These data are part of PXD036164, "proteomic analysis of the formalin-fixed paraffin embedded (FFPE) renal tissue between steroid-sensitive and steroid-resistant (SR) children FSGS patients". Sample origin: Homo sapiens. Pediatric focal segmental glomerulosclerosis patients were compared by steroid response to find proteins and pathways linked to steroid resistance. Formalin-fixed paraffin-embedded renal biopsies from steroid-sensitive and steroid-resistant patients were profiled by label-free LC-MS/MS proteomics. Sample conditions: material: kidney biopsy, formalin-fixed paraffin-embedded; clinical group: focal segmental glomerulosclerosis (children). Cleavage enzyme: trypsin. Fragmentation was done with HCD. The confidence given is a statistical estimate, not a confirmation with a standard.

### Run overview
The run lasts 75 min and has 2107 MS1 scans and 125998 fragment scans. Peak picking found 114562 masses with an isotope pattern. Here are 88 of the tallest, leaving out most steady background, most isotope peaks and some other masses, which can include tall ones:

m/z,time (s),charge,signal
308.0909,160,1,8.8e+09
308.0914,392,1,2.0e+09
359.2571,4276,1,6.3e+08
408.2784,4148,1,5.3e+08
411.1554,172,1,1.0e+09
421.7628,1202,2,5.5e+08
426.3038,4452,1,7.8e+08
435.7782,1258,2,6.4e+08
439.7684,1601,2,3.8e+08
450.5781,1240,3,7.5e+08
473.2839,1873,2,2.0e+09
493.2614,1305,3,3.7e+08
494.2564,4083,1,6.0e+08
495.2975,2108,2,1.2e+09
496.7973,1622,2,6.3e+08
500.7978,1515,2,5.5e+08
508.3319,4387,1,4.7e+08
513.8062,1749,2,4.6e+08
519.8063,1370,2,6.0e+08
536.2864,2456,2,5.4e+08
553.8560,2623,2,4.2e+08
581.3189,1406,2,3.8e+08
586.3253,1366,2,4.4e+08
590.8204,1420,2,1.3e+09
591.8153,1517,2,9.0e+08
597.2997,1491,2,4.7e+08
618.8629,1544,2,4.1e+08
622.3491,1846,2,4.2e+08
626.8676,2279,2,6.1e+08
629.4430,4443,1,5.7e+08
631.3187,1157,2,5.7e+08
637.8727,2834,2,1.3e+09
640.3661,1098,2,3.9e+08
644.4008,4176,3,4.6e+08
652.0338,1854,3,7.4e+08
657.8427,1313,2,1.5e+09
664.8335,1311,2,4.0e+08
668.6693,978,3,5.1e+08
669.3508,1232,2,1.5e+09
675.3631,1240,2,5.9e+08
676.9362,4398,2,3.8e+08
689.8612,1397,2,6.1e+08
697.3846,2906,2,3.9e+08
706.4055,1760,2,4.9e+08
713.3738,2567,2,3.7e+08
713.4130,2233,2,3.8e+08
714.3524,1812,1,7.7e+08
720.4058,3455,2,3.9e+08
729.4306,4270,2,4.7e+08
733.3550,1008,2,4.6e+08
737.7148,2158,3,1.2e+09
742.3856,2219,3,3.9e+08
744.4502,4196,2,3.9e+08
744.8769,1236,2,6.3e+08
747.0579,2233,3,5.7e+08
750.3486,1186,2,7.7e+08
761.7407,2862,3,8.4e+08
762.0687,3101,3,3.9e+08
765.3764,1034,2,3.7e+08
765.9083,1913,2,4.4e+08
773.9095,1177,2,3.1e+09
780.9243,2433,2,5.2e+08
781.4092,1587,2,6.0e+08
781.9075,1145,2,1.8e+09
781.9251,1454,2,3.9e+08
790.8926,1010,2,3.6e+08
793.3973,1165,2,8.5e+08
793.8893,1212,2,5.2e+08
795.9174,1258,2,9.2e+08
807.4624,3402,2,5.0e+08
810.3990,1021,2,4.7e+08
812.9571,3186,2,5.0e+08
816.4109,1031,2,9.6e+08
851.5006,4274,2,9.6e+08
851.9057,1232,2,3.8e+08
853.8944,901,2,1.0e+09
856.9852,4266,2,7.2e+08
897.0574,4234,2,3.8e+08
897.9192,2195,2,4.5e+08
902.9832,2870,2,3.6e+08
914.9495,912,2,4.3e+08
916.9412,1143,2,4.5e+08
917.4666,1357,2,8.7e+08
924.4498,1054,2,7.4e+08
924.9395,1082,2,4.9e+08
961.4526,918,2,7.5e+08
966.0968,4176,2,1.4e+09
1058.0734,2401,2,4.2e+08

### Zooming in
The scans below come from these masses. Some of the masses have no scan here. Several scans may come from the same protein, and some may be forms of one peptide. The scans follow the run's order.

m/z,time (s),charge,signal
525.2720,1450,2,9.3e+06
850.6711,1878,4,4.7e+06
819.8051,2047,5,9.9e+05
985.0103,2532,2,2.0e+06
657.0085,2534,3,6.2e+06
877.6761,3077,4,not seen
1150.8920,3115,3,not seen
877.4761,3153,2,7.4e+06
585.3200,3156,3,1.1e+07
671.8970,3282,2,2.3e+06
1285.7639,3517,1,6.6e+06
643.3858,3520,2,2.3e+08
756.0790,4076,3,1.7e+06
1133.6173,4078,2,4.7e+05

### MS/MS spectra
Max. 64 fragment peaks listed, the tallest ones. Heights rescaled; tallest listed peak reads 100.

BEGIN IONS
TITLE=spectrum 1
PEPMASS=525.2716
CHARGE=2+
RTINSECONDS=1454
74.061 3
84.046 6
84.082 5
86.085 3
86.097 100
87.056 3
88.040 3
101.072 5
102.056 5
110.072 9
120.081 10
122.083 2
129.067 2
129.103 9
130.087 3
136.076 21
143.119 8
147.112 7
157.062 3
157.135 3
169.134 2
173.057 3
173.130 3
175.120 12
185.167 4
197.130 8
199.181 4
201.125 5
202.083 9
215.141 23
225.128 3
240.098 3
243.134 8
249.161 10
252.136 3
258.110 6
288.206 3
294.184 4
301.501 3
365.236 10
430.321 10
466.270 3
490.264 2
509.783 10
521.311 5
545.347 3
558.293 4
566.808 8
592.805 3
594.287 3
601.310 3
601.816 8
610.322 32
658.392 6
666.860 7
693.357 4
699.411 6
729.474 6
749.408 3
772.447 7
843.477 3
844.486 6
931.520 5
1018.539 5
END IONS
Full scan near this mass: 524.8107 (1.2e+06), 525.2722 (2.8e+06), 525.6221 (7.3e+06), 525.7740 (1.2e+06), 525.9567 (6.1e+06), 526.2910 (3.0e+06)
Top hit: (fo)-GTAVVNGEFK
Confidence in the match: very low, 35%
Next best: -
From: Thioredoxin-dependent peroxide reductase, mitochondrial (PRDX3, P30048), if the peptide is right
Identified fragments: {"Imm-T": 74.06, "Imm-E-H2O": 84.05, "Imm-K-NH3": 84.08, "Imm-N": 87.06, "Imm-E": 102.06, "Imm-F": 120.08, "y1-H2O": 129.10, "y1-NH3": 130.09, "y1": 147.11, "b3-H2O": 240.10, "b3": 258.11, "y2": 294.18, "y5": 594.29, "y6": 693.36}

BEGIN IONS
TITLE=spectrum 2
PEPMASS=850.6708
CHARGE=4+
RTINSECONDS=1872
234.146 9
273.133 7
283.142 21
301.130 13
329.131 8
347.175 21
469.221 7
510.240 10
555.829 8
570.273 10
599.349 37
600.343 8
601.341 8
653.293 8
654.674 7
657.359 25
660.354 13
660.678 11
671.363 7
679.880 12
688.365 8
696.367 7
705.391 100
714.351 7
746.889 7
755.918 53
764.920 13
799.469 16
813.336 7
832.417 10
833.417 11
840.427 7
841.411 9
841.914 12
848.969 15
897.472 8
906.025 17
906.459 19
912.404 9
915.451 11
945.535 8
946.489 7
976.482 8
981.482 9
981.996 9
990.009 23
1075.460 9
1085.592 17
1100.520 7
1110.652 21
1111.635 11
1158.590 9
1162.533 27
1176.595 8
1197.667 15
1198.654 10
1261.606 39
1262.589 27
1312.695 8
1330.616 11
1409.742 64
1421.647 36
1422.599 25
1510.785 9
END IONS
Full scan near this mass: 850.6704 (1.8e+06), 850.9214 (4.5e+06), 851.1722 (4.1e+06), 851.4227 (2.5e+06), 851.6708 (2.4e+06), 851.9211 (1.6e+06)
Top hit: AFQYVETHGEVC(cam)PANWTPDSPTIK(me)PSPAASK
Confidence in the match: low, 40%
Next best: -
From: Thioredoxin-dependent peroxide reductase, mitochondrial (PRDX3, P30048), if the peptide is right
Identified fragments: {"y2": 234.15, "internal NW-CO": 273.13, "internal PAN": 283.14, "internal NW": 301.13, "internal C(cam)PA": 329.13, "b3": 347.18, "internal PANW": 469.22, "b4": 510.24, "y11 2+": 555.83, "internal PANWT": 570.27, "y12 2+": 599.35, "y7": 657.36, "y19 3+": 660.35, "y14-H2O 2+": 696.37, "y14 2+": 705.39, "y15 2+": 755.92, "y8": 799.47, "y16-NH3 2+": 840.43, "y17-NH3 2+": 897.47, "y19 2+": 990.01, "y11": 1110.65, "b10": 1162.53, "y12": 1197.67, "b11": 1261.61, "y13": 1312.70, "y14": 1409.74, "y15": 1510.79}

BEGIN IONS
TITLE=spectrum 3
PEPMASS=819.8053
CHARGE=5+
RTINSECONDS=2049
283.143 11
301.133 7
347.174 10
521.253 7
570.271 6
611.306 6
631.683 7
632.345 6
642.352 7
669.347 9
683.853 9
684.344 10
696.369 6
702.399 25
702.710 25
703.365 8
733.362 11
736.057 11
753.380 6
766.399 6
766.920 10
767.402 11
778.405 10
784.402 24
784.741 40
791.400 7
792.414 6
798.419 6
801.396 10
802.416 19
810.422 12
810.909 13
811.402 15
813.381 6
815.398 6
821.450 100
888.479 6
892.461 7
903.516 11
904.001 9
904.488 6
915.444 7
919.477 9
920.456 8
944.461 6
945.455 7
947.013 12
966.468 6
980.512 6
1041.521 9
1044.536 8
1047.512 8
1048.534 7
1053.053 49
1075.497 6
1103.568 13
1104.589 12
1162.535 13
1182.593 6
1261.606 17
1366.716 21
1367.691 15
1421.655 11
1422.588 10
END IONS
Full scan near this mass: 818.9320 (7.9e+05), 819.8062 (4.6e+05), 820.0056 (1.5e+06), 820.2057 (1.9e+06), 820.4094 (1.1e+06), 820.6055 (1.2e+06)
Top hit: AFQYVETHGEVC(cam)PANWTPDSPTIKPSPAASK(me)EYFQK
Confidence in the match: very low, 25%
Next best: AFQYVETHGEVC(cam)PANWTPDSPTIKPSPAASKE(me)YFQK (very low, 10%)
Positional isomers that this scan does not fully resolve.
From: Thioredoxin-dependent peroxide reductase, mitochondrial (PRDX3, P30048), if the peptide is right
Identified fragments for the first candidate: {"internal PAN": 283.14, "b3": 347.17, "internal PANWT": 570.27, "internal PDSPTI": 611.31, "y17 3+": 631.68, "y12 2+": 683.85, "y20 3+": 736.06, "y16 2+": 903.52, "y25 3+": 945.46, "y17 2+": 947.01, "y19-NH3 2+": 1044.54, "y19 2+": 1053.05, "y20 2+": 1103.57, "b10": 1162.54, "y10": 1182.59, "b11": 1261.61, "y12": 1366.72}

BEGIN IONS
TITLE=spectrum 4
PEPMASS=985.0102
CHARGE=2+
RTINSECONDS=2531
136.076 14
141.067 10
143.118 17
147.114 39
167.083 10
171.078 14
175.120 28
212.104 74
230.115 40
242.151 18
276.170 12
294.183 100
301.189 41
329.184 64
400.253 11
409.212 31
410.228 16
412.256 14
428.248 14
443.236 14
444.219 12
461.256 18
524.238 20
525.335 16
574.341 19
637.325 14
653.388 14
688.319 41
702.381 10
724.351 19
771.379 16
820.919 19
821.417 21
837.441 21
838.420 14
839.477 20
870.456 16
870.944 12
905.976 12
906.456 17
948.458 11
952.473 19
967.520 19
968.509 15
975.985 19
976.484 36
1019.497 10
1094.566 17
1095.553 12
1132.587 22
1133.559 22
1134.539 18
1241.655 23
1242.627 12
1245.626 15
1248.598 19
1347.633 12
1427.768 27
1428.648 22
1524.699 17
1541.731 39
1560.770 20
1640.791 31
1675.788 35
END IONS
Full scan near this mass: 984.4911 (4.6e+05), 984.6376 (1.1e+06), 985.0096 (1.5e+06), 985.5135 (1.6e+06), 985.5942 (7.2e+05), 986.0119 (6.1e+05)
Top hit: GTAVVNGEFK(me)DLSLDDFK
Confidence in the match: high, 85%
Next best: -
From: Thioredoxin-dependent peroxide reductase, mitochondrial (PRDX3, P30048)
Identified fragments: {"b2-H2O": 141.07, "y1": 147.11, "b3-H2O": 212.10, "b3": 230.12, "y2-H2O": 276.17, "y2": 294.18, "a4": 301.19, "b4": 329.18, "y3": 409.21, "b5": 428.25, "y4": 524.24, "y5": 637.33, "y6": 724.35, "y13 2+": 771.38, "y14 2+": 820.92, "y14 2+ 13C": 821.42, "y7": 837.44, "b16 2+": 838.42, "y15 2+": 870.46, "y16 2+": 905.98, "y8": 952.47, "precursor-H2O 2+": 975.99, "precursor-NH3 2+": 976.48, "y9": 1094.57, "b11": 1132.59, "y10": 1241.66, "b12": 1245.63, "b14-H2O": 1427.77, "y13-NH3": 1524.70, "y13": 1541.73, "b15": 1560.77, "y14": 1640.79, "b16": 1675.79}

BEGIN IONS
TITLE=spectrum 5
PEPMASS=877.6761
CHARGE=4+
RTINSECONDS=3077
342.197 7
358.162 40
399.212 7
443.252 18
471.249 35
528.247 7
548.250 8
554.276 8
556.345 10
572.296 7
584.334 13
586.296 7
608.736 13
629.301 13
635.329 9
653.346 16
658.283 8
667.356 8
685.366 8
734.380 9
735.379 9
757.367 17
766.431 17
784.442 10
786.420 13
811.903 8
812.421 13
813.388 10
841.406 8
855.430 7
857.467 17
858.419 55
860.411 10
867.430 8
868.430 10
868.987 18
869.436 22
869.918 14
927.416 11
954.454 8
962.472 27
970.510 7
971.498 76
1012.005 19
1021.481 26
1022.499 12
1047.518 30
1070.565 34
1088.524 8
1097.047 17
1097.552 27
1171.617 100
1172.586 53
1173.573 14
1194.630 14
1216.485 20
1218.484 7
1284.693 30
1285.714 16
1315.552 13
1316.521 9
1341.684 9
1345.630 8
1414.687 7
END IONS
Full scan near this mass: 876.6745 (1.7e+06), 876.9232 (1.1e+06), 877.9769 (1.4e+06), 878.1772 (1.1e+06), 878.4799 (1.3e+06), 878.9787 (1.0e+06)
Top hit: ANEFHDVNC(cam)EVVAVSVDSH(cam)FSHLAWINTPR
Confidence in the match: very low, 35%
Next best: -
From: Thioredoxin-dependent peroxide reductase, mitochondrial (PRDX3, P30048), if the peptide is right
Identified fragments: {"b10 2+": 608.74, "b11 2+": 658.28, "y6": 786.42, "y13 2+": 811.90, "y7": 857.47, "y14-H2O 2+": 860.41, "y14 2+": 869.44, "y16 2+": 962.47, "y17 2+": 1012.01, "y18 2+": 1047.52, "y19-NH3 2+": 1088.52, "y19 2+": 1097.05, "y19 2+ 13C": 1097.55, "y10": 1194.63, "b10": 1216.49, "b11": 1315.55, "y11": 1341.68}

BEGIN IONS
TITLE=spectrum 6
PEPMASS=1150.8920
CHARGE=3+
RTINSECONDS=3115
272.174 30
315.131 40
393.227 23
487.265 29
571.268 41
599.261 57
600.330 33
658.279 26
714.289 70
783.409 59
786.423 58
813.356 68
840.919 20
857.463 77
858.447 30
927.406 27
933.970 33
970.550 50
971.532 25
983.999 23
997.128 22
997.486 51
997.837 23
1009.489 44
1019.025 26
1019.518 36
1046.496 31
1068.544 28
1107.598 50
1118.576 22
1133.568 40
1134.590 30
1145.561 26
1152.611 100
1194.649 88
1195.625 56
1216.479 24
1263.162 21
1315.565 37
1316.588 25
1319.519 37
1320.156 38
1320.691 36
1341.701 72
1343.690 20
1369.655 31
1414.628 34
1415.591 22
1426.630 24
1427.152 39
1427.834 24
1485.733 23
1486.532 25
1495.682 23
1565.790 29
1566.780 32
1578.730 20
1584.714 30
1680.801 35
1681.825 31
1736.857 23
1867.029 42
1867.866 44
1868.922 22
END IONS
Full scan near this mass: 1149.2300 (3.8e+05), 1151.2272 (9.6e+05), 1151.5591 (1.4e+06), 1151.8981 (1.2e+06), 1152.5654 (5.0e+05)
Top hit: ANEFHDVNC(cam)EVVAVSVDSHFSHLAWINTPR
Confidence in the match: very high, 99%
Next best: -
From: Thioredoxin-dependent peroxide reductase, mitochondrial (PRDX3, P30048)
Identified fragments: {"y2": 272.17, "b3": 315.13, "y4": 487.27, "a5": 571.27, "b5": 599.26, "b11 2+": 658.28, "b6": 714.29, "y13 2+": 783.41, "y6": 786.42, "b7": 813.36, "y14 2+": 840.92, "y7": 857.46, "b8": 927.41, "y16 2+": 933.97, "y8": 970.55, "y18 2+": 1019.03, "y18 2+ 13C": 1019.52, "y19 2+": 1068.54, "y9": 1107.60, "y10": 1194.65, "b10": 1216.48, "y11": 1341.70, "b12": 1414.63, "y13": 1565.79, "y13 13C": 1566.78, "b14": 1584.71, "y14": 1680.80}

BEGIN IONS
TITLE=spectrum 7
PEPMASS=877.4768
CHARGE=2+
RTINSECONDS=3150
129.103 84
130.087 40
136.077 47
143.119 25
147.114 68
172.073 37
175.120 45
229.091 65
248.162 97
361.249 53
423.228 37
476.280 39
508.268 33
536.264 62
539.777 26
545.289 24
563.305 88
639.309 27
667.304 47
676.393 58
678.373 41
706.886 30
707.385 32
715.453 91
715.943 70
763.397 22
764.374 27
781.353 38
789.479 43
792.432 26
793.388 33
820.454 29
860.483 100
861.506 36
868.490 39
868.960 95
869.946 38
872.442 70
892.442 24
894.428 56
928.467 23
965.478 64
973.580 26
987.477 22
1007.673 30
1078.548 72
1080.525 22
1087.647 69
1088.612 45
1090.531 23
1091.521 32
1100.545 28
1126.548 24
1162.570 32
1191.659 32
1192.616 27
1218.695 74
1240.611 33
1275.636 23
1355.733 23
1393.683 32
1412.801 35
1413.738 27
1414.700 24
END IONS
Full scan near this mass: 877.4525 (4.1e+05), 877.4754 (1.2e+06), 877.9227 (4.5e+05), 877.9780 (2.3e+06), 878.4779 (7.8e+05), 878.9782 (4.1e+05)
Top hit: NGGLGHMNIALLSDLTK
Confidence in the match: very high, 99%
Next best: -
From: Thioredoxin-dependent peroxide reductase, mitochondrial (PRDX3, P30048)
Identified fragments: {"y1-H2O": 129.10, "y1-NH3": 130.09, "y1": 147.11, "b2": 172.07, "b3": 229.09, "y2": 248.16, "y3": 361.25, "y4": 476.28, "a6": 508.27, "b6": 536.26, "b11 2+": 539.78, "y5-H2O": 545.29, "y5": 563.31, "a7": 639.31, "b7": 667.30, "y6": 676.39, "y12 2+": 678.37, "y13 2+": 706.89, "y13 2+ 13C": 707.39, "b8": 781.35, "y7": 789.48, "y16 2+": 820.45, "precursor-NH3 2+": 868.96, "b9": 894.43, "b10": 965.48, "y9": 973.58, "b11": 1078.55, "y10": 1087.65, "b12": 1191.66, "y11": 1218.70, "y12": 1355.73, "b14": 1393.68}

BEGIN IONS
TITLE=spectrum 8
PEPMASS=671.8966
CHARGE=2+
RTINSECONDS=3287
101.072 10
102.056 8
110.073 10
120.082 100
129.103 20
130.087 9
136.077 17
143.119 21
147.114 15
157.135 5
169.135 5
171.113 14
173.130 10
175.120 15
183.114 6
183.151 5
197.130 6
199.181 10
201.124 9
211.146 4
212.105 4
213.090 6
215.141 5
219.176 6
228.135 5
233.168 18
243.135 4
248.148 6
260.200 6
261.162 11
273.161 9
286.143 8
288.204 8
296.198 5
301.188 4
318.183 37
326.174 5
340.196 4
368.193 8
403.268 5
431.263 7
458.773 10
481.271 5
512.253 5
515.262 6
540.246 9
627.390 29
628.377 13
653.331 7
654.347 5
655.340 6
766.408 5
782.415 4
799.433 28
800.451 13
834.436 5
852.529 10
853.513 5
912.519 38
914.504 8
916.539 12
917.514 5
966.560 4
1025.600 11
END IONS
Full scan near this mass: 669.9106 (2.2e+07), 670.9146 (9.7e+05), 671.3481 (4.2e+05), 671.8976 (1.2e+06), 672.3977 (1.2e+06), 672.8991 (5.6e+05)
Top hit: GLFIID(cam)PNGVIK
Confidence in the match: high, 90%
Next best: -
From: Thioredoxin-dependent peroxide reductase, mitochondrial (PRDX3, P30048)
Identified fragments: {"Imm-F": 120.08, "y1-H2O": 129.10, "y1-NH3": 130.09, "a2": 143.12, "y1": 147.11, "b2": 171.11, "internal PN": 212.11, "internal LF-CO": 233.17, "y2": 260.20, "internal LF": 261.16, "internal ID(cam)": 286.14, "b3": 318.18, "internal PNGV": 368.19, "b4": 431.26, "y6": 627.39, "y7-NH3": 782.42, "y7": 799.43, "y8": 912.52, "y9": 1025.60}

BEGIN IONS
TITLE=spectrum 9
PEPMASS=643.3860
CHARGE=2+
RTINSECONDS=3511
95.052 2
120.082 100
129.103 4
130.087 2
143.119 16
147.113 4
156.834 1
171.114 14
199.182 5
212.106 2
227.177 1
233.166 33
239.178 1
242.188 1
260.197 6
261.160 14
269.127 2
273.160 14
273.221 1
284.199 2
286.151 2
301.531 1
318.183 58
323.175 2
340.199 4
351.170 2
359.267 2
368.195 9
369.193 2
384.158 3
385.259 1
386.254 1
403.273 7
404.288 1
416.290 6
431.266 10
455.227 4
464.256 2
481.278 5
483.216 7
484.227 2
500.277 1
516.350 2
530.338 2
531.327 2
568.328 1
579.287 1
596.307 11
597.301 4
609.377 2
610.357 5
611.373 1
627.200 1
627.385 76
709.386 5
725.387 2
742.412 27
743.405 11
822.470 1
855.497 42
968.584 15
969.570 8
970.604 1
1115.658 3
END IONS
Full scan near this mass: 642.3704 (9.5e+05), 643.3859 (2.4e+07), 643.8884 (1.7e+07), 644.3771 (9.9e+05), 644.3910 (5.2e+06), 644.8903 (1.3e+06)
Relative to scan 8, the neutral mass is about 57.02 Da lighter. Recurring here: that scan's b2, b3, b4, y1, y2 and y6. Moved by the same mass: that scan's y7 to 742.41, y8 to 855.50, y9 to 968.58.
Top hit: GLFIIDPNGVIK
Confidence in the match: very high, 99%
Next best: -
From: Thioredoxin-dependent peroxide reductase, mitochondrial (PRDX3, P30048)
Identified fragments: {"Imm-F": 120.08, "y1-H2O": 129.10, "y1-NH3": 130.09, "a2": 143.12, "y1": 147.11, "b2": 171.11, "internal II-CO": 199.18, "internal PN": 212.11, "internal II": 227.18, "internal LF-CO": 233.17, "y2-H2O": 242.19, "y2": 260.20, "internal LF": 261.16, "internal PNG": 269.13, "b3": 318.18, "y3": 359.27, "internal PNGV": 368.20, "a4": 403.27, "y4": 416.29, "b4": 431.27, "internal PNGVI": 481.28, "y5": 530.34, "y6-NH3": 610.36, "y6": 627.39, "y7-NH3": 725.39, "y7": 742.41, "y8": 855.50, "y9": 968.58, "y10": 1115.66}

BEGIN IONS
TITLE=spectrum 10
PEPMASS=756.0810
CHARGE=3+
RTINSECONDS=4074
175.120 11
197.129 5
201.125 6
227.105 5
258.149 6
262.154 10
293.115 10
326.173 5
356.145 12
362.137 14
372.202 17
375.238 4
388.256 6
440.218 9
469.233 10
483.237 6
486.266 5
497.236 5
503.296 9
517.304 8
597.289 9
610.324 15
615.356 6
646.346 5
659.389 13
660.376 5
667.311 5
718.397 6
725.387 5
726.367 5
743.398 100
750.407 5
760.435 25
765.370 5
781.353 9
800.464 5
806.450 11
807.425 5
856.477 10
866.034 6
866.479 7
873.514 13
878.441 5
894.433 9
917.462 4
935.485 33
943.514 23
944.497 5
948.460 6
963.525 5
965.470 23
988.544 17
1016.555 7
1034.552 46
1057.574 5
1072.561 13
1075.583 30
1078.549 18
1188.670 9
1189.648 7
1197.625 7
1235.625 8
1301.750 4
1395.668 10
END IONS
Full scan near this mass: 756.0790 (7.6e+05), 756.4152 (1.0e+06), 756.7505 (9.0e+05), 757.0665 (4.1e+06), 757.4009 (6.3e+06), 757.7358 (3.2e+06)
Against scan 7, this peptide measures about 512.28 Da heavier. Shared peaks include scan 7's b7, b8, b9, b10 and b11. Moved by the same mass: that scan's y1 to 659.39 (y5 here), y2 to 760.44 (y6 here), y3 to 873.51 (y7 here), y4 to 988.54 (y8 here), y5 to 1075.58 (y9 here).
Top hit: NGGLGHMNIALLSDLTK(fo)QISR
Confidence in the match: high, 90%
Next best: -
From: Thioredoxin-dependent peroxide reductase, mitochondrial (PRDX3, P30048)
Identified fragments: {"y1": 175.12, "internal LS": 201.13, "y2": 262.15, "y3": 375.24, "b10 2+": 483.24, "y4-NH3": 486.27, "y4": 503.30, "y5": 659.39, "b7": 667.31, "y6-NH3": 743.40, "precursor-NH3 3+": 750.41, "y6": 760.44, "b8": 781.35, "y14 2+": 800.46, "y7": 873.51, "b9": 894.43, "b10": 965.47, "y8": 988.54, "y9-H2O": 1057.57, "y9": 1075.58, "b11": 1078.55, "y10": 1188.67, "y11": 1301.75}

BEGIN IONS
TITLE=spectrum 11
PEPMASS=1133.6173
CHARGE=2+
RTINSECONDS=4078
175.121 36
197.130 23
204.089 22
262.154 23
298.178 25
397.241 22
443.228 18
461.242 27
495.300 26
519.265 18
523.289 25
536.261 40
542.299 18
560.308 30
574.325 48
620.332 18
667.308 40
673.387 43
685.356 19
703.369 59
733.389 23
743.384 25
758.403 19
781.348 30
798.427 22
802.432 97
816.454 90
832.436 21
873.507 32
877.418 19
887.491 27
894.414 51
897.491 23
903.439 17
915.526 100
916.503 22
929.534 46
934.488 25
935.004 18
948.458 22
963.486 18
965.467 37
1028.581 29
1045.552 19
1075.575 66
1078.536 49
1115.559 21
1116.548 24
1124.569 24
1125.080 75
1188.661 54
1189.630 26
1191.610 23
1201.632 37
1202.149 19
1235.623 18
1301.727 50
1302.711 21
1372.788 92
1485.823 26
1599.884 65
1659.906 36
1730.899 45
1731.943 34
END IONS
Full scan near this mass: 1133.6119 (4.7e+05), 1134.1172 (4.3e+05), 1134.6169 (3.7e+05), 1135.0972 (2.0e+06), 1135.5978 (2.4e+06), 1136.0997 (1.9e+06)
Same neutral mass as scan 10, at another charge and at about the same time. Shared peaks include that scan's b10, b11, y1, y2, y7, y9, y10 and y11.
Top hit: NGGLGHMNIALLSDLTK(fo)QISR
Confidence in the match: high, 85%
Next best: -
From: Thioredoxin-dependent peroxide reductase, mitochondrial (PRDX3, P30048)
Identified fragments: {"y1": 175.12, "y2": 262.15, "b6": 536.26, "b7": 667.31, "b8": 781.35, "y7": 873.51, "b9": 894.41, "b10": 965.47, "y9": 1075.58, "b11": 1078.54, "precursor-NH3 2+": 1125.08, "y10": 1188.66, "b12": 1191.61, "y11": 1301.73, "y12": 1372.79, "y14": 1599.88}

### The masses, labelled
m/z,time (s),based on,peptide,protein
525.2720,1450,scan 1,(fo)-GTAVVNGEFK (only a guess),"PRDX3, if the peptide is right"
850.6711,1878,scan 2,AFQYVETHGEVC(cam)PANWTPDSPTIK(me)PSPAASK (only a guess),"PRDX3, if the peptide is right"
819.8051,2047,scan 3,AFQYVETHGEVC(cam)PANWTPDSPTIKPSPAASK(me)EYFQK (only a guess),"PRDX3, if the peptide is right"
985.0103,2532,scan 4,GTAVVNGEFK(me)DLSLDDFK,PRDX3
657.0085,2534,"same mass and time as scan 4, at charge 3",GTAVVNGEFK(me)DLSLDDFK,PRDX3
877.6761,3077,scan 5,ANEFHDVNC(cam)EVVAVSVDSH(cam)FSHLAWINTPR (only a guess),"PRDX3, if the peptide is right"
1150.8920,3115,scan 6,ANEFHDVNC(cam)EVVAVSVDSHFSHLAWINTPR,PRDX3
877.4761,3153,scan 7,NGGLGHMNIALLSDLTK,PRDX3
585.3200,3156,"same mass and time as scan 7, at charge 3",NGGLGHMNIALLSDLTK,PRDX3
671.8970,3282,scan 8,GLFIID(cam)PNGVIK,PRDX3
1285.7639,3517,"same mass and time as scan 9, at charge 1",GLFIIDPNGVIK,PRDX3
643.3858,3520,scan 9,GLFIIDPNGVIK,PRDX3
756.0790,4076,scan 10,NGGLGHMNIALLSDLTK(fo)QISR,PRDX3
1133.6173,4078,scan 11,NGGLGHMNIALLSDLTK(fo)QISR,PRDX3

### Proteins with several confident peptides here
- Scans 4, 6, 7, 8, 9, 10 and 11: 5 peptides of Thioredoxin-dependent peroxide reductase, mitochondrial (PRDX3, P30048). These scans cover residues 74-91, 119-148, 150-170 and 185-196 of its 256 residues. Scans 1, 2, 3 and 5 may belong here too.